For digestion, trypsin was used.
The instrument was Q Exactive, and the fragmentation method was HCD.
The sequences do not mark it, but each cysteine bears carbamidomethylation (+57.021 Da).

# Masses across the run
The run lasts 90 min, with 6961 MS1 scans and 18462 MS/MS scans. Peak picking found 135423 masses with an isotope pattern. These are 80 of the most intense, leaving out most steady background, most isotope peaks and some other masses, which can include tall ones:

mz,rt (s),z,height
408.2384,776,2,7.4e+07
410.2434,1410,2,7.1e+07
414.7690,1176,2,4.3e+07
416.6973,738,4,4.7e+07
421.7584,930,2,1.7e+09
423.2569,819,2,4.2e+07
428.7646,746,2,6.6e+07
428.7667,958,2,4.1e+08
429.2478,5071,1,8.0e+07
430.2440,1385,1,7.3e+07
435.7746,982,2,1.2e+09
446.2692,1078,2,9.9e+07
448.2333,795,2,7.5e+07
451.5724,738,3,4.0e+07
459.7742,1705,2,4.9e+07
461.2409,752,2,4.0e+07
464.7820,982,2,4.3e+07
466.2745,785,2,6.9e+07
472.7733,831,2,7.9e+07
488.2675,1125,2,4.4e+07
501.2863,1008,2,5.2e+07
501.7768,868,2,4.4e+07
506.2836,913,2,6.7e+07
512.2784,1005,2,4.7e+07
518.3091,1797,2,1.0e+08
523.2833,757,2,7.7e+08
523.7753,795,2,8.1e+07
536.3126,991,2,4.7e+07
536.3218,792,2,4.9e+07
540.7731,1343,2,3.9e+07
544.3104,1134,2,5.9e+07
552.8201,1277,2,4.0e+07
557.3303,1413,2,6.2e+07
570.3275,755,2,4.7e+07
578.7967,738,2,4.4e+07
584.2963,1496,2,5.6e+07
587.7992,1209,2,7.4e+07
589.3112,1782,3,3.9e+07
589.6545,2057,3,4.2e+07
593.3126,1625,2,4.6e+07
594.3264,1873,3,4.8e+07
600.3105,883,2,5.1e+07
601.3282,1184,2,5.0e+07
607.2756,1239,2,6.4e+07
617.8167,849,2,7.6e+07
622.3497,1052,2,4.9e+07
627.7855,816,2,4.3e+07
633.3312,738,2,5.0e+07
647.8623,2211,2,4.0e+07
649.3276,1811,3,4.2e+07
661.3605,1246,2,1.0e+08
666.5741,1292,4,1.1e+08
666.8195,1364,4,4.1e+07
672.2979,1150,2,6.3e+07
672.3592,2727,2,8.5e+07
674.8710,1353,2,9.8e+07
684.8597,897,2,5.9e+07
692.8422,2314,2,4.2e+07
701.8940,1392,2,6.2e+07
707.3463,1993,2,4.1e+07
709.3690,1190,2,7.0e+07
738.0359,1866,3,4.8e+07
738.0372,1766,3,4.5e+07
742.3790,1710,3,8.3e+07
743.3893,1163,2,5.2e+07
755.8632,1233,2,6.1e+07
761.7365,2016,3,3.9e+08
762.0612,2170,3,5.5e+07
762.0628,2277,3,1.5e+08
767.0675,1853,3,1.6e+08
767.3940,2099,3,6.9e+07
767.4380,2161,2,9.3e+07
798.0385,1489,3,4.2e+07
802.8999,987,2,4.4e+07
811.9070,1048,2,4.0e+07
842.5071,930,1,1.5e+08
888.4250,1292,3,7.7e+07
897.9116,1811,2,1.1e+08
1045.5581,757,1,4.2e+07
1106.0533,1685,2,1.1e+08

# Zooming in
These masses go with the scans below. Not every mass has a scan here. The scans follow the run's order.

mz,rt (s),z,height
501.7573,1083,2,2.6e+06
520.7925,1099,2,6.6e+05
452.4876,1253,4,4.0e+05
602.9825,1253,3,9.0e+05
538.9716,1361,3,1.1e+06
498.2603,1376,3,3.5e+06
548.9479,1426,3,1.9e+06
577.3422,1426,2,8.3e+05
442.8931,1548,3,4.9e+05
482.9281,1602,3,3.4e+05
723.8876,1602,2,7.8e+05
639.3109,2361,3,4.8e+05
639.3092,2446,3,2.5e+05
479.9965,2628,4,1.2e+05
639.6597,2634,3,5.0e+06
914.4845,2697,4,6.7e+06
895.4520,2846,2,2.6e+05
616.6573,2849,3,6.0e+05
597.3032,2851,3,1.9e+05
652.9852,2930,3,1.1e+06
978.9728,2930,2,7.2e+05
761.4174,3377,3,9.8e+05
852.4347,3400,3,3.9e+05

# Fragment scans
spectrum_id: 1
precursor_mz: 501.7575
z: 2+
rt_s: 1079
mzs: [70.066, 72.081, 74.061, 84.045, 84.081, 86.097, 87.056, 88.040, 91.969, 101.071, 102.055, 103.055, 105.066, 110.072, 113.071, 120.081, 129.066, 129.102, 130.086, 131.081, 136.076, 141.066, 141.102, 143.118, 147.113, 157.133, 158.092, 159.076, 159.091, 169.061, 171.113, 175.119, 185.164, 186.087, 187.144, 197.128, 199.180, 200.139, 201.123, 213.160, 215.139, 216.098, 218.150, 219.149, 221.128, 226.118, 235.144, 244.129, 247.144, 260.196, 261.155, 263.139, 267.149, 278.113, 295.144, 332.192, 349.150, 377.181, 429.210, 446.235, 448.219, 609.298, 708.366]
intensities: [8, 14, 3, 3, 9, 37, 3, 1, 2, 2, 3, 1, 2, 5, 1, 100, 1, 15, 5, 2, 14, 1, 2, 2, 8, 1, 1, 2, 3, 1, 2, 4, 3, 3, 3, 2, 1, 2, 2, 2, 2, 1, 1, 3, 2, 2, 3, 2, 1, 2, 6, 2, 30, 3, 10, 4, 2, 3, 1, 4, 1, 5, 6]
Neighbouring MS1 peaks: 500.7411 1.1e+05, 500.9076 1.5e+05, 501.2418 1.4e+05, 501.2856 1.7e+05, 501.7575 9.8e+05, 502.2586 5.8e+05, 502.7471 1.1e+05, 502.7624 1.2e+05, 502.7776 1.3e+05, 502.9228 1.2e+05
Sequence: FFVYNANK
Confidence: 95%
Other possibilities: none in contention
Identified fragments: 72.081 [immonium V], 84.081 [immonium K-NH3], 87.056 [immonium N], 120.081 [immonium F], 129.102 [y1-H2O], 130.086 [y1-NH3], 136.076 [immonium Y], 147.113 [y1], 158.092 [int NA-CO], 186.087 [int NA], 219.149 [int FV-CO], 235.144 [int VY-CO], 244.129 [y2-NH3], 247.144 [int FV], 261.155 [y2], 263.139 [int VY], 267.149 [a2], 278.113 [int YN], 295.144 [b2], 332.192 [y3], 349.150 [int YNA], 377.181 [int VYN], 429.210 [y4-NH3], 446.235 [y4], 448.219 [int VYNA], 609.298 [y5], 708.366 [y6]

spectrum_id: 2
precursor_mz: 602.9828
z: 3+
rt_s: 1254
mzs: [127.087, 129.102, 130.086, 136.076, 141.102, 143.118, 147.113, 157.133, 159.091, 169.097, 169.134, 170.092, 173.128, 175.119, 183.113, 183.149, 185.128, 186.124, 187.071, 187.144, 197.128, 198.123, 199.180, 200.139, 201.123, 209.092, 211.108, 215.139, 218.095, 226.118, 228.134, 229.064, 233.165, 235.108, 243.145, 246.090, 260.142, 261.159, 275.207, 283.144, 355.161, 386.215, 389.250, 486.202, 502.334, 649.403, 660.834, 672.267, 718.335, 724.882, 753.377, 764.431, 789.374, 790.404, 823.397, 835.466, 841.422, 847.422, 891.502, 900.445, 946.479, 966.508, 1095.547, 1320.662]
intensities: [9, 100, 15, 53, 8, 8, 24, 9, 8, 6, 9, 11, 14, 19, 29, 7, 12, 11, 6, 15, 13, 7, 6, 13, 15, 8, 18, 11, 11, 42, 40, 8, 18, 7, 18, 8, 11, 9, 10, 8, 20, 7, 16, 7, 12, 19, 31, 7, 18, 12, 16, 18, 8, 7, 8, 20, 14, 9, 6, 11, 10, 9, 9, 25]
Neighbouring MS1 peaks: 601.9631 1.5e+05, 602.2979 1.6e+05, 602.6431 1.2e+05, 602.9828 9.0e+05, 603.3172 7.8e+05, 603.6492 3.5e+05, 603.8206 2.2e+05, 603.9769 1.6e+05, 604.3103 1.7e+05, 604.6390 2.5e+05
Sequence: LNMKPQEMADFLNKK
Confidence: 99%
Other possibilities: none in contention
Identified fragments: 129.102 [y1-H2O], 130.086 [y1-NH3], 147.113 [y1], 200.139 [a2], 211.108 [b2-NH3], 228.134 [b2], 275.207 [y2], 355.161 [int PQE], 389.250 [y3], 486.202 [int PQEM], 502.334 [y4], 649.403 [y5], 660.834 [y11^2], 672.267 [int PQEMAD], 724.882 [y12^2], 764.431 [y6], 790.404 [y13^2], 835.466 [y7], 841.422 [b7], 847.422 [y14^2], 966.508 [y8], 1095.547 [y9], 1320.662 [y11]

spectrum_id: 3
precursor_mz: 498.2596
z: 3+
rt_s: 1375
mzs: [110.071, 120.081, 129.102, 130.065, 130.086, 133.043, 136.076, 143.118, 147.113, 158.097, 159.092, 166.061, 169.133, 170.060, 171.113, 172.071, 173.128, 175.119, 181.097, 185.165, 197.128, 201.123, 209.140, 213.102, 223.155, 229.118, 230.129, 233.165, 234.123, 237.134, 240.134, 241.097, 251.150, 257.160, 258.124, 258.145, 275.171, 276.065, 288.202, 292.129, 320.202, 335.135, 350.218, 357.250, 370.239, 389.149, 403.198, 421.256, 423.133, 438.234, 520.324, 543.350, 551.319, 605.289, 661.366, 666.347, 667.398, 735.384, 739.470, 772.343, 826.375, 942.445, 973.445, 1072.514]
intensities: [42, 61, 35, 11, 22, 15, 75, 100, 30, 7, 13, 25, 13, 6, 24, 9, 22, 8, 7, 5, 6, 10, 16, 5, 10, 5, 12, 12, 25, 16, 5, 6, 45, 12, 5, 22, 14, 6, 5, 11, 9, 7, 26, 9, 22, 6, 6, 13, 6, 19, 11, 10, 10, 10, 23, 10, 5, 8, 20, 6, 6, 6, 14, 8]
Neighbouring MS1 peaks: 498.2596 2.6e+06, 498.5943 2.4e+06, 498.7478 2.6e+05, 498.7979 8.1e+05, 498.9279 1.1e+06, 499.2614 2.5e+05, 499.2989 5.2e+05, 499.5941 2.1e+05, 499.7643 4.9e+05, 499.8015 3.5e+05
Sequence: AVIHVFCDLYQK
Confidence: 99%
Other possibilities: none in contention
Identified fragments: 110.071 [immonium H], 120.081 [immonium F], 129.102 [y1-H2O], 130.086 [y1-NH3], 133.043 [immonium C(cam)], 136.076 [immonium Y], 143.118 [a2], 147.113 [y1], 171.113 [b2], 201.123 [int DL-CO], 209.140 [int HV-CO], 223.155 [int IH-CO], 229.118 [int DL], 237.134 [int HV], 251.150 [int IH], 257.160 [y2-H2O], 258.145 [y2-NH3], 275.171 [y2], 276.065 [int CD], 292.129 [int YQ], 350.218 [int VIH], 389.149 [int CDL], 421.256 [b4], 423.133 [int FCD], 438.234 [y3], 520.324 [b5], 551.319 [y4], 605.289 [y9^2], 666.347 [y5], 667.398 [b6], 826.375 [y6], 942.445 [b8], 973.445 [y7], 1072.514 [y8]

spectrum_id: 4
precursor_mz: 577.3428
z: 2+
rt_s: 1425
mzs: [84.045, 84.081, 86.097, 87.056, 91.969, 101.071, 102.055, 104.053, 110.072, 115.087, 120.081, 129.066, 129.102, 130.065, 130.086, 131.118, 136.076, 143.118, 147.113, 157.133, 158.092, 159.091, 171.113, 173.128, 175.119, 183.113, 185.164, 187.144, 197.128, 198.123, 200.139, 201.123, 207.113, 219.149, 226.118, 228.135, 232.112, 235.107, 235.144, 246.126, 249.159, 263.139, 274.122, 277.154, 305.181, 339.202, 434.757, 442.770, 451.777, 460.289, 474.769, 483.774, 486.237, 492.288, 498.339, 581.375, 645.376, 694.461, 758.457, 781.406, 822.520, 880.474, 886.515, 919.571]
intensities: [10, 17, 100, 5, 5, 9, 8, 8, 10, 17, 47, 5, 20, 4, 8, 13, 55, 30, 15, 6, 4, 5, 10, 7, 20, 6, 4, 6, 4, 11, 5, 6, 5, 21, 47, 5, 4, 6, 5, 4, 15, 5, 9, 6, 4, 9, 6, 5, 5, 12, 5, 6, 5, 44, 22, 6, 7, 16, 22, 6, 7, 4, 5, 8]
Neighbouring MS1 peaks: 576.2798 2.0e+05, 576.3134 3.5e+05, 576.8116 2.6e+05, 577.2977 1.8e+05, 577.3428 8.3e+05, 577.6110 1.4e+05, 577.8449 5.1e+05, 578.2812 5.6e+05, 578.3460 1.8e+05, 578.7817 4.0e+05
Sequence: no peptide assigned

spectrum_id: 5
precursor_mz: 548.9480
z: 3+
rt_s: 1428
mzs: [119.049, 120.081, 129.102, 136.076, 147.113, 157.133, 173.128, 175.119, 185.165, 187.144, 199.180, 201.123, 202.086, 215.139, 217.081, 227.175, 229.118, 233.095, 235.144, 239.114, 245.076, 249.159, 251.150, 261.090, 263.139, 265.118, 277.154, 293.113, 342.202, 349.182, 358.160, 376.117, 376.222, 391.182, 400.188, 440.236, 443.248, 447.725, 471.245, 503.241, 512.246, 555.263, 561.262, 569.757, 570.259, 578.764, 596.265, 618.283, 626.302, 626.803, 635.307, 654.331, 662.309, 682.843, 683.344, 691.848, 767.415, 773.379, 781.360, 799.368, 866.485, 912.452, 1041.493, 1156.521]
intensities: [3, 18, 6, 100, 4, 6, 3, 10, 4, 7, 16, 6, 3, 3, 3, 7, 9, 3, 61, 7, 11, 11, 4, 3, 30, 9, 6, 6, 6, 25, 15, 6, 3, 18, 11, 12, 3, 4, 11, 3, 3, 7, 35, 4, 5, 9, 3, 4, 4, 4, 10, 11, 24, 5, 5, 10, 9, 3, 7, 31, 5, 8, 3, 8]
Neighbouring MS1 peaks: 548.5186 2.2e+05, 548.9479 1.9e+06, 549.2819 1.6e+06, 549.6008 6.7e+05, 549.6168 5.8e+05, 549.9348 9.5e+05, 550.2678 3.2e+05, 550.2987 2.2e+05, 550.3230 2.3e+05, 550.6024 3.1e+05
Sequence: VYLIDEIHTPDSSR
Confidence: 99%
Other possibilities: none in contention
Identified fragments: 136.076 [immonium Y], 175.119 [y1], 199.180 [int LI-CO], 201.123 [int ID-CO], 217.081 [int DE-CO], 227.175 [int LI], 229.118 [int ID], 235.144 [a2], 239.114 [int HT], 245.076 [int DE], 249.159 [int YL-CO], 251.150 [int IH], 263.139 [b2], 277.154 [int YL], 342.202 [int LID], 349.182 [y3], 358.160 [int IDE], 376.222 [b3], 391.182 [y7-H2O^2], 400.188 [y7^2], 447.725 [y8-H2O^2], 471.245 [int LIDE], 512.246 [y9-H2O^2], 561.262 [y5], 569.757 [y10-H2O^2], 570.259 [y10-H2O^2 isotope], 578.764 [y10^2], 626.302 [y11-H2O^2], 626.803 [y11-H2O^2 isotope], 635.307 [y11^2], 662.309 [y6], 682.843 [y12-H2O^2], 683.344 [y12-H2O^2 isotope], 691.848 [y12^2], 773.379 [y13^2], 781.360 [y7-H2O], 799.368 [y7], 912.452 [y8], 1041.493 [y9], 1156.521 [y10]
Probable co-eluting peptide: YEMEDIVIVDGHAR [z=3] - 293.113 [b2], 440.236 [y4], 555.263 [y5], 654.331 [y6], 767.415 [y7], 866.485 [y8]

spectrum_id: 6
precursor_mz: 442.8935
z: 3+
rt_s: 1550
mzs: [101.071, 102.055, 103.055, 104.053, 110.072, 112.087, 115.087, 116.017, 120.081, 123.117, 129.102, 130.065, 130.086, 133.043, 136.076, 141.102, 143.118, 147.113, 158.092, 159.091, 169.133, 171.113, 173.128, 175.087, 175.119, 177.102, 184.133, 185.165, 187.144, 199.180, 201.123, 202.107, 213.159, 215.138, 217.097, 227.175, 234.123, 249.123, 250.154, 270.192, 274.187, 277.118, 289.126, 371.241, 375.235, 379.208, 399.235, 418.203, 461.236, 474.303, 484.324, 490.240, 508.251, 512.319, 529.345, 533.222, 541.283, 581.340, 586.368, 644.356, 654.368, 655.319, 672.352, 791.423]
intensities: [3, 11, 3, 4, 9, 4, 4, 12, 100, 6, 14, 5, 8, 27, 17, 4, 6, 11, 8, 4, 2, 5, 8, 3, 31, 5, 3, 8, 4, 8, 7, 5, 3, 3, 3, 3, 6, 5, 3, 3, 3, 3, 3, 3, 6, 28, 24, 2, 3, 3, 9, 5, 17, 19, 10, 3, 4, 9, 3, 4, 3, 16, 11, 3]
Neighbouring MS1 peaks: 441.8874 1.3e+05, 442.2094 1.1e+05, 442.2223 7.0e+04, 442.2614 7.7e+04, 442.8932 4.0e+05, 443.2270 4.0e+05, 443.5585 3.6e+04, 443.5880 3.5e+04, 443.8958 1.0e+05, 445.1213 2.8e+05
Sequence: RIELCFEGFR
Confidence: 98%
Other possibilities: none in contention
Identified fragments: 102.055 [immonium E], 112.087 [immonium R-NH3], 120.081 [immonium F], 133.043 [immonium C(cam)], 158.092 [y1-NH3], 175.119 [y1], 249.123 [int FE-CO], 270.192 [b2], 277.118 [int FE], 371.241 [a3], 379.208 [y3], 399.235 [b3], 484.324 [a4], 490.240 [y4-H2O], 508.251 [y4], 512.319 [b4], 644.356 [a5], 655.319 [y5], 672.352 [b5]

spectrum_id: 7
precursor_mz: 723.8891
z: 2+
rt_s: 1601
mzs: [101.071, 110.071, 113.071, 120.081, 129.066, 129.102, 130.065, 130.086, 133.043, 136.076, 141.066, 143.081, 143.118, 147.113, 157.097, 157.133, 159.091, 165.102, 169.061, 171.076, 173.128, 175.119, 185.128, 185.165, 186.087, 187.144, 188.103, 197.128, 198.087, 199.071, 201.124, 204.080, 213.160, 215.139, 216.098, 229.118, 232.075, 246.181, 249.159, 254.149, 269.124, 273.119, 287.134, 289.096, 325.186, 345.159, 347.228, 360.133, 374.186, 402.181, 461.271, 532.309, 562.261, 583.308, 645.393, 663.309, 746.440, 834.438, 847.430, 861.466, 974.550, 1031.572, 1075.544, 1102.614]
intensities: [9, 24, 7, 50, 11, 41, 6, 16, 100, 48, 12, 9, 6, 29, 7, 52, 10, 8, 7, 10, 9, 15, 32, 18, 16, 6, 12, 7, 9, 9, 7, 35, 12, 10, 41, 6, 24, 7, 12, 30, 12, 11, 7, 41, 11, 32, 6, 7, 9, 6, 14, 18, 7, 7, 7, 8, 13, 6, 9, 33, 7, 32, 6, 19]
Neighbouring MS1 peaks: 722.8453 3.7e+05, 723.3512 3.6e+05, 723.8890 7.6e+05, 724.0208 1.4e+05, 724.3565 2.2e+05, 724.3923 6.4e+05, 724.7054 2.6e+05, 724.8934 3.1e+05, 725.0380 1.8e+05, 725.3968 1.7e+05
Sequence: ALCAGIDTLANTVK
Confidence: 99%
Other possibilities: none in contention
Identified fragments: 129.102 [y1-H2O], 130.086 [y1-NH3], 133.043 [immonium C(cam)], 147.113 [y1], 157.133 [a2], 185.128 [b2], 246.181 [y2], 269.124 [int ANT-H2O], 287.134 [int ANT], 289.096 [int CAG], 345.159 [b3], 347.228 [y3], 402.181 [int LCAG], 461.271 [y4], 532.309 [y5], 645.393 [y6], 746.440 [y7], 861.466 [y8], 974.550 [y9], 1031.572 [y10], 1102.614 [y11]

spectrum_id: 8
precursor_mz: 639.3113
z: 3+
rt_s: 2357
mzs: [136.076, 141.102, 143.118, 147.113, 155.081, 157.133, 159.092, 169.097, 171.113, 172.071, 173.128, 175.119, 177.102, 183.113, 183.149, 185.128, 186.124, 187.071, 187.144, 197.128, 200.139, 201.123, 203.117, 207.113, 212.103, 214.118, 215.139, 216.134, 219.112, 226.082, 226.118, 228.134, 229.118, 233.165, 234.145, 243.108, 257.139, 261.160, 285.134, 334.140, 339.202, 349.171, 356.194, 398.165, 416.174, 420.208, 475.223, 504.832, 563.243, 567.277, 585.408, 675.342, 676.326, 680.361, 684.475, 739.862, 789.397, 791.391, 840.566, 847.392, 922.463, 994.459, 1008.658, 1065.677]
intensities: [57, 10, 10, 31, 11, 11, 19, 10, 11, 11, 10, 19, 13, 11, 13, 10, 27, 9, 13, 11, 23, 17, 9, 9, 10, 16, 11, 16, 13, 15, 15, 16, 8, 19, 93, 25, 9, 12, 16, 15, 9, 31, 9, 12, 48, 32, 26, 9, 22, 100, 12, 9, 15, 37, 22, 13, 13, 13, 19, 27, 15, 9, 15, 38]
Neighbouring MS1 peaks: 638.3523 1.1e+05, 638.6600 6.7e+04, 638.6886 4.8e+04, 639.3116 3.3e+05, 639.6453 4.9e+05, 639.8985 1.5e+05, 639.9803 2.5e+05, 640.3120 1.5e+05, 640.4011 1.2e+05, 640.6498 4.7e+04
Sequence: FMHFINGFNQLFADSK
Confidence: 50%
Other possibilities: FMHFINGFNQIFADSK (confidence 50%)
Leucine and isoleucine cannot be told apart here.
Identified fragments (best match): 147.113 [y1], 172.071 [int NG], 187.071 [int AD], 200.139 [int IN-CO], 216.134 [y2-H2O], 219.112 [int FA], 228.134 [int IN], 233.165 [int FI-CO], 234.145 [y2], 243.108 [int NQ], 257.139 [int HF-CO], 261.160 [int FI], 285.134 [int HF], 334.140 [int FAD], 349.171 [y3], 356.194 [int NQL], 398.165 [b3-H2O], 416.174 [b3], 420.208 [y4], 563.243 [b4], 567.277 [y5], 676.326 [b5], 680.361 [y6], 739.862 [b12-H2O^2], 791.391 [y7-NH3], 847.392 [b7], 922.463 [y8], 994.459 [b8]

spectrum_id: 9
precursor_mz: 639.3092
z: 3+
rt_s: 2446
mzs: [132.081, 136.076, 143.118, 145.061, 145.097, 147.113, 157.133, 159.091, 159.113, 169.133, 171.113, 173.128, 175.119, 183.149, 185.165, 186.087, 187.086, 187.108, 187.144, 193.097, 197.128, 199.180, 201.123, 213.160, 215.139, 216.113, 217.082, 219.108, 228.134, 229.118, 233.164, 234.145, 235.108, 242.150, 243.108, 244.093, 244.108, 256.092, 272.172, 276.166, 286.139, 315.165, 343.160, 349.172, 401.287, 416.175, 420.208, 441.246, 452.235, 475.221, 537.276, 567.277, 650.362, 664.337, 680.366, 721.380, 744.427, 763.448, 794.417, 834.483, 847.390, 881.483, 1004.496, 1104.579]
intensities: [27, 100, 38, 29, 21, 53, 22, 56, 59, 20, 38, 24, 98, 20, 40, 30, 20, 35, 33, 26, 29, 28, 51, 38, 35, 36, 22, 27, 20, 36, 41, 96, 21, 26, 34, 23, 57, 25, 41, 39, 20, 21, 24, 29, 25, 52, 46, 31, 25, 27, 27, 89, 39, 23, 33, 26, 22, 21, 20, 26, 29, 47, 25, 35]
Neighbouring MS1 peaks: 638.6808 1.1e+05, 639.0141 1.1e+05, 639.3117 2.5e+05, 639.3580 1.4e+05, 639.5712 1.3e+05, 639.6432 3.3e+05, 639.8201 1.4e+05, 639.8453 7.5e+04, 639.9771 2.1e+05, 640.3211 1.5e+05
Sequence: FMHFINGFNQLFADSK
Confidence: 50%
Other possibilities: FMHFINGFNQIFADSK (confidence 50%)
Leucine and isoleucine cannot be told apart here.
Identified fragments (best match): 147.113 [y1], 234.145 [y2], 349.172 [y3], 416.175 [b3], 420.208 [y4], 567.277 [y5], 680.366 [y6], 847.390 [b7]

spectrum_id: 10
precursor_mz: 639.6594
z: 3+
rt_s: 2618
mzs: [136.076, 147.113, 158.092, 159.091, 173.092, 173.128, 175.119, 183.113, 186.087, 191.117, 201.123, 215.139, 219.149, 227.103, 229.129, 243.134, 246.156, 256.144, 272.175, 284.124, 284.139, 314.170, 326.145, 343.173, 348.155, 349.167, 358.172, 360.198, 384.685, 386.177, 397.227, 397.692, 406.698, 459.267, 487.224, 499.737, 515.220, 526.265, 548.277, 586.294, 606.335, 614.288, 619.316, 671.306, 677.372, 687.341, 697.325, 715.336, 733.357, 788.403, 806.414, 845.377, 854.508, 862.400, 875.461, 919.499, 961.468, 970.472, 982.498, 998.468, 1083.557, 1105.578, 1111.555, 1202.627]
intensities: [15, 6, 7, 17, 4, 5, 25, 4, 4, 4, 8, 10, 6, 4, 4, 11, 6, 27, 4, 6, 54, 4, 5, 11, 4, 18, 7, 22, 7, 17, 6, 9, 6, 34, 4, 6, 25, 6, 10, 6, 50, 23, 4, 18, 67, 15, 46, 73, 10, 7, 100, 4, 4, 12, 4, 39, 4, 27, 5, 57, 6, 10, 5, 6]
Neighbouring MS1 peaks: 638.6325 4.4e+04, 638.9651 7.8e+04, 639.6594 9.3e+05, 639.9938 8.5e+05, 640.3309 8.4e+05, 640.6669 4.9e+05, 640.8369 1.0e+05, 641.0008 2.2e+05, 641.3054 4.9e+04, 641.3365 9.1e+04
Sequence: RNDEVTPWIEAFVNAR
Confidence: 99%
Other possibilities: none in contention
Identified fragments: 158.092 [y1-NH3], 159.091 [immonium W], 173.128 [int VT-CO], 175.119 [y1], 183.113 [int VT-H2O], 186.087 [int NA], 201.123 [int VT], 215.139 [int IE-CO], 229.129 [y2-NH3], 243.134 [int IE], 246.156 [y2], 256.144 [int PW-CO], 284.139 [int PW], 314.170 [int IEA], 343.173 [y3-NH3], 348.155 [int EAF], 349.167 [b6-H2O^2], 358.172 [b6^2], 360.198 [y3], 386.177 [b3], 397.692 [b7-H2O^2], 406.698 [b7^2], 459.267 [y4], 487.224 [a4], 499.737 [b8^2], 515.220 [b4], 526.265 [int PWIE], 586.294 [a5], 606.335 [y5], 614.288 [b5], 677.372 [y6], 687.341 [a6], 697.325 [b6-H2O], 715.336 [b6], 788.403 [y7-H2O], 806.414 [y7], 919.499 [y8], 970.472 [a8], 998.468 [b8], 1083.557 [a9], 1105.578 [y9], 1111.555 [b9], 1202.627 [y10]

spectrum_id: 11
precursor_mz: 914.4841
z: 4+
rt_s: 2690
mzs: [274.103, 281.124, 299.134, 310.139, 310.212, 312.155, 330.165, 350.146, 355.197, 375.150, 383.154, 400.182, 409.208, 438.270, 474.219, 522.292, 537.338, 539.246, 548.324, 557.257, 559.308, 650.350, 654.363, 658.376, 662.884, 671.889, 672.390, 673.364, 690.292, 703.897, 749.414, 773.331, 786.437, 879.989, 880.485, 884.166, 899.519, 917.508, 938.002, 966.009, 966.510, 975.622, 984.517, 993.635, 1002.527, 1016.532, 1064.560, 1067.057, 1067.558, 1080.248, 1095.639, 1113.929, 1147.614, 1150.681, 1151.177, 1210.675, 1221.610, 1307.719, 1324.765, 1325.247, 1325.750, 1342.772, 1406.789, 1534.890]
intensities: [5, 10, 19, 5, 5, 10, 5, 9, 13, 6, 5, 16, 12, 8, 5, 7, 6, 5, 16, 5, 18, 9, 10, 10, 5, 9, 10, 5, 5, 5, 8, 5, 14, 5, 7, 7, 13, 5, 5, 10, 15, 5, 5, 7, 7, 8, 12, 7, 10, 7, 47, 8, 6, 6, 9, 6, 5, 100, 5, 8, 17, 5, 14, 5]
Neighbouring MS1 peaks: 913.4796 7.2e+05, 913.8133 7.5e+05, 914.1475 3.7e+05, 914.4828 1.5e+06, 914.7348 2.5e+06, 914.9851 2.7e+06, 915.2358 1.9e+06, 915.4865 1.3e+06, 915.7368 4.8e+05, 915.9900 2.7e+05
Sequence: NTTTGDSLTDPDHPLILESLKVPDPVIQVSVEPK
Confidence: 90%
Other possibilities: none in contention
Identified fragments: 274.103 [int TGD], 299.134 [b3-H2O], 310.139 [int PDP], 310.212 [int PVI], 312.155 [int VPD], 330.165 [int LTD], 350.146 [int PDH], 355.197 [y3-H2O], 375.150 [int TTGD], 400.182 [b4-H2O], 409.208 [int VPDP], 438.270 [int PVIQ], 522.292 [int PDPVI], 537.338 [int PVIQV], 548.324 [y10^2], 559.308 [y5], 650.350 [int PDPVIQ], 654.363 [y12^2], 658.376 [y6], 673.364 [int PDHPLI], 703.897 [y13^2], 773.331 [b8-NH3], 786.437 [y7], 899.519 [y8], 1095.639 [y10], 1150.681 [y21^2], 1151.177 [y21^2 isotope], 1210.675 [y11], 1307.719 [y12], 1325.247 [y24^2], 1325.750 [y24^2 isotope], 1406.789 [y13], 1534.890 [y14]

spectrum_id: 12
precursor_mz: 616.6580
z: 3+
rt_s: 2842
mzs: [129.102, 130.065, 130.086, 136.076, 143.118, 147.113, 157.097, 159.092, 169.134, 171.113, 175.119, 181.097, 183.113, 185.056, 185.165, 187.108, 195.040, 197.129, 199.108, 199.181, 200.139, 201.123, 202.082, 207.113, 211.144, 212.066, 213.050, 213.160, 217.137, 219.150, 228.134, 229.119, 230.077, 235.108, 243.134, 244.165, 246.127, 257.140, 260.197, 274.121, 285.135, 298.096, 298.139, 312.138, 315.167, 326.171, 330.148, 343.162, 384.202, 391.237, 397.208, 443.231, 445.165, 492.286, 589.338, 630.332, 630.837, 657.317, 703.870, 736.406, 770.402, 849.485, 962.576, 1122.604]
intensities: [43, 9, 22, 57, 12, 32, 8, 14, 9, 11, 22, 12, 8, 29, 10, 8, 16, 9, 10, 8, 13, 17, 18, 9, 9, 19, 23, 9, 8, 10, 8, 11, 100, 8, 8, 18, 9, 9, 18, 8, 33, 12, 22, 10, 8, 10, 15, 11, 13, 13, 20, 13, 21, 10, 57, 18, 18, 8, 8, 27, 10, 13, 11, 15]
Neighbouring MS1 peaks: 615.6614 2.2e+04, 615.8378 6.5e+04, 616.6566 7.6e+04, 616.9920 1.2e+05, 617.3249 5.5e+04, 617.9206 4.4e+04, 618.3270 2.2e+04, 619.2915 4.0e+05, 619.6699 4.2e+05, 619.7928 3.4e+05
Sequence: DNIVFHCIIFPTMLK
Confidence: 99%
Other possibilities: none in contention
Identified fragments: 129.102 [y1-H2O], 130.086 [y1-NH3], 147.113 [y1], 202.082 [a2], 212.066 [b2-H2O], 213.050 [b2-NH3], 230.077 [b2], 260.197 [y2], 312.138 [int PTM-H2O], 315.167 [a3], 330.148 [int PTM], 343.162 [b3], 384.202 [int VFH], 391.237 [y3], 443.231 [int PTML], 445.165 [int FHC], 492.286 [y4], 589.338 [y5], 630.332 [y10^2], 630.837 [y10^2 isotope], 703.870 [y11^2], 736.406 [y6], 849.485 [y7], 962.576 [y8], 1122.604 [y9]

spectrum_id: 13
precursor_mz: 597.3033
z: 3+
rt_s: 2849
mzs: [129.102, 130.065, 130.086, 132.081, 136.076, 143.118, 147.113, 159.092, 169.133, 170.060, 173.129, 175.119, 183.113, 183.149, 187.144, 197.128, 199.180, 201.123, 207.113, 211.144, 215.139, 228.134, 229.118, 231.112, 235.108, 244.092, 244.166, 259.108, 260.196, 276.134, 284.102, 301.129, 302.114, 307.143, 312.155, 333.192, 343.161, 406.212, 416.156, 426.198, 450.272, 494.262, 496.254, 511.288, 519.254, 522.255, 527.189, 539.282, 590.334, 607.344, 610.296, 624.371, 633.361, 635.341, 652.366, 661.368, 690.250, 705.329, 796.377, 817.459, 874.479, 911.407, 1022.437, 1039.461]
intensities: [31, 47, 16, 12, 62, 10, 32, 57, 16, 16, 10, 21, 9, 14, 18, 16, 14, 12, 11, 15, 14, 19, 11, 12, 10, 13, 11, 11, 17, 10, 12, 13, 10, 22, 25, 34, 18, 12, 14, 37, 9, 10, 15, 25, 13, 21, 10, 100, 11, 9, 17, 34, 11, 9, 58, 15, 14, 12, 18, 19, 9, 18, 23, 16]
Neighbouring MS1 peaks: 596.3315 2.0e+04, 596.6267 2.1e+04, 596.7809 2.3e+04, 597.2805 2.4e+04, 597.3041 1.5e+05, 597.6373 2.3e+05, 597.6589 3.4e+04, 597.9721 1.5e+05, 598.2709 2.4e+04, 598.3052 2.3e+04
Sequence: IPVDNIVQDWNYWK
Confidence: 99%
Other possibilities: none in contention
Identified fragments: 129.102 [y1-H2O], 130.086 [y1-NH3], 136.076 [immonium Y], 147.113 [y1], 159.092 [immonium W], 169.133 [int PV-CO], 183.149 [a2], 197.128 [int PV], 211.144 [b2], 228.134 [int NI], 244.092 [int QD], 301.129 [int WN], 302.114 [int DW], 312.155 [int PVD], 333.192 [y2], 343.161 [int DNI], 416.156 [int DWN], 426.198 [int PVDN], 496.254 [y3], 511.288 [a5], 522.255 [b5-NH3], 539.282 [b5], 610.296 [y4], 624.371 [a6], 635.341 [b6-NH3], 652.366 [b6], 796.377 [y5], 911.407 [y6], 1022.437 [y7-NH3], 1039.461 [y7]

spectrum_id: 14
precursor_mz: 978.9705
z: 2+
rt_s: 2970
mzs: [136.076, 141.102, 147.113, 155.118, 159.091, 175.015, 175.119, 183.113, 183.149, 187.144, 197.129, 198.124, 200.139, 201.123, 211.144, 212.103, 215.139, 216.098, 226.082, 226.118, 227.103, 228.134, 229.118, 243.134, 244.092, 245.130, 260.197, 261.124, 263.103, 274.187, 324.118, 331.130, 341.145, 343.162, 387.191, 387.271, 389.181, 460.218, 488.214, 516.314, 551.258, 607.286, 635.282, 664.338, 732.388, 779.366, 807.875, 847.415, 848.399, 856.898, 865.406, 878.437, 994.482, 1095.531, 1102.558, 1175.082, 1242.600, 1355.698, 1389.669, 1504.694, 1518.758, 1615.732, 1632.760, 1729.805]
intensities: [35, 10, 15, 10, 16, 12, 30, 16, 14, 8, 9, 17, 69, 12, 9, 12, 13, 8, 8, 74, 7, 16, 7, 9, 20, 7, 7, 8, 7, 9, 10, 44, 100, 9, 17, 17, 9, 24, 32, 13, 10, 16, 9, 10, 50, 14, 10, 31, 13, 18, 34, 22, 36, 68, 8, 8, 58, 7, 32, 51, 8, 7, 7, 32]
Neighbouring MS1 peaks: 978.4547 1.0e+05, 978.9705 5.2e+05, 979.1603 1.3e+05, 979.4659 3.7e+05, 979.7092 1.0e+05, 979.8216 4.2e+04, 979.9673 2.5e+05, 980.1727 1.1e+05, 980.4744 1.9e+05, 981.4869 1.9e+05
Sequence: NIPQDFFTFDSEEIVR
Confidence: 99%
Other possibilities: none in contention
Identified fragments: 175.119 [y1], 183.149 [int IP-CO], 198.124 [int PQ-CO], 200.139 [a2], 211.144 [int IP], 215.139 [int EI-CO], 216.098 [int QD-CO], 226.118 [int PQ], 228.134 [b2], 243.134 [int EI], 244.092 [int QD], 263.103 [int DF], 274.187 [y2], 341.145 [int PQD], 387.271 [y3], 488.214 [int PQDF], 516.314 [y4], 635.282 [int PQDFF], 732.388 [y6], 807.875 [y13-H2O^2], 847.415 [y7], 856.898 [y14-NH3^2], 865.406 [y14^2], 994.482 [y8], 1095.531 [y9], 1242.600 [y10], 1389.669 [y11], 1504.694 [y12], 1615.732 [y13-NH3], 1632.760 [y13], 1729.805 [y14]

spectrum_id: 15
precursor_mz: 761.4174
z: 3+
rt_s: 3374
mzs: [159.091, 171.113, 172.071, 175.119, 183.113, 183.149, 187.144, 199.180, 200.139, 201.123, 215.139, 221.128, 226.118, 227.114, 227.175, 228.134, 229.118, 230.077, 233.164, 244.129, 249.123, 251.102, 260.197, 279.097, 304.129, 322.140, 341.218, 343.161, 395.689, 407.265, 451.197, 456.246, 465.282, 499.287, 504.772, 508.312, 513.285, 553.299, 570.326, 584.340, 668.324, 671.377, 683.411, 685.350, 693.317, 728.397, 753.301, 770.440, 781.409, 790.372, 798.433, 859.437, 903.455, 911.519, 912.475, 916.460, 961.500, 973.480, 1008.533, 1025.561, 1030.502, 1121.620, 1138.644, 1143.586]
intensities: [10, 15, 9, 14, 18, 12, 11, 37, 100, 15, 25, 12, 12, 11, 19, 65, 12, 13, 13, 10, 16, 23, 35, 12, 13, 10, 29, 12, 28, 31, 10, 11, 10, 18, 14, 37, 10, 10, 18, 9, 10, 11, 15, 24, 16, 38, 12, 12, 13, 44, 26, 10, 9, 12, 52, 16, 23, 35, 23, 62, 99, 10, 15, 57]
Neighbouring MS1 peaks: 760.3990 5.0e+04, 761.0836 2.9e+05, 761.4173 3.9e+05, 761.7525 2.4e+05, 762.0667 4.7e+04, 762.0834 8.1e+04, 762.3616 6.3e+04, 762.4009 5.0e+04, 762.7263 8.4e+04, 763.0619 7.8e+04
Sequence: NLLEKVDTLIIGGGMAYTFVK
Confidence: 90%
Other possibilities: none in contention
Identified fragments: 172.071 [int GGG], 200.139 [a2], 228.134 [b2], 341.218 [b3], 728.397 [y6], 859.437 [y7], 916.460 [y8], 973.480 [y9], 1030.502 [y10], 1143.586 [y11]

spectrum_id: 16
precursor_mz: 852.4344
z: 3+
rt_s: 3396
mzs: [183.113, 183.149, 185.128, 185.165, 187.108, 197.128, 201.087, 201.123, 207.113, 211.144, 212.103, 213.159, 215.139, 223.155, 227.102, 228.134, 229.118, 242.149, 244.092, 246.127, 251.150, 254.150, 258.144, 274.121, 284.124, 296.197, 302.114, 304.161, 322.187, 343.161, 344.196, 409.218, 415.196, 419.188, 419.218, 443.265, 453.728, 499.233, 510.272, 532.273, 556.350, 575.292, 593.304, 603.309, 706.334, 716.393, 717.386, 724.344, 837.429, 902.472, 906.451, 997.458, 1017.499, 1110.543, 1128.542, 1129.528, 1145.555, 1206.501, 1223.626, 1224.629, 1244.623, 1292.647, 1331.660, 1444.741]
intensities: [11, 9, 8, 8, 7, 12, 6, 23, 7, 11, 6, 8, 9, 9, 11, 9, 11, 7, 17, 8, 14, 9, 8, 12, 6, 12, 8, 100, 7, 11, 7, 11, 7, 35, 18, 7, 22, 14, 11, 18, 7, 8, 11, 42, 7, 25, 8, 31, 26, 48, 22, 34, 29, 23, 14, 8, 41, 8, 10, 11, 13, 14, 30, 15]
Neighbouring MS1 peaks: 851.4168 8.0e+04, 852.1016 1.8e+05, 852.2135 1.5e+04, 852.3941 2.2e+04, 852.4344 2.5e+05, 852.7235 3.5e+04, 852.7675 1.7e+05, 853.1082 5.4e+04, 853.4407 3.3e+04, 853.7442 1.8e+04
Sequence: IPVFVPEGSILPVGPEMEWSDQK via the M+1 peak
Confidence: 40%
Other possibilities: none in contention
Identified fragments: 183.149 [a2], 211.144 [b2], 258.144 [y2-NH3], 556.350 [b5], 1206.501 [y10]

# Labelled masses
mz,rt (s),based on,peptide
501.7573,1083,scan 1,FFVYNANK
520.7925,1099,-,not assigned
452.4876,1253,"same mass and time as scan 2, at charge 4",LNMKPQEMADFLNKK
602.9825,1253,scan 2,LNMKPQEMADFLNKK
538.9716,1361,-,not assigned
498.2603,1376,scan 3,AVIHVFCDLYQK
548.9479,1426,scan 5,VYLIDEIHTPDSSR
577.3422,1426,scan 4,not assigned
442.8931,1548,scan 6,RIELCFEGFR
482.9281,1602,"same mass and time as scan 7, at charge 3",ALCAGIDTLANTVK
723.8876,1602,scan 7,ALCAGIDTLANTVK
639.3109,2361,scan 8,FMHFINGFNQLFADSK (I or L uncertain)
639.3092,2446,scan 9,FMHFINGFNQLFADSK (I or L uncertain)
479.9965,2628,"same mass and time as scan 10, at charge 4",RNDEVTPWIEAFVNAR
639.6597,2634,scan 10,RNDEVTPWIEAFVNAR
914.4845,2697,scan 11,NTTTGDSLTDPDHPLILESLKVPDPVIQVSVEPK
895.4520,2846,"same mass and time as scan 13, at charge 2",IPVDNIVQDWNYWK
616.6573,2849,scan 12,DNIVFHCIIFPTMLK
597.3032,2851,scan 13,IPVDNIVQDWNYWK
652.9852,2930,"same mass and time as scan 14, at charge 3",NIPQDFFTFDSEEIVR
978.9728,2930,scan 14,NIPQDFFTFDSEEIVR
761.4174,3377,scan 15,NLLEKVDTLIIGGGMAYTFVK
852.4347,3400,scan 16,IPVFVPEGSILPVGPEMEWSDQK via the M+1 peak (only a guess)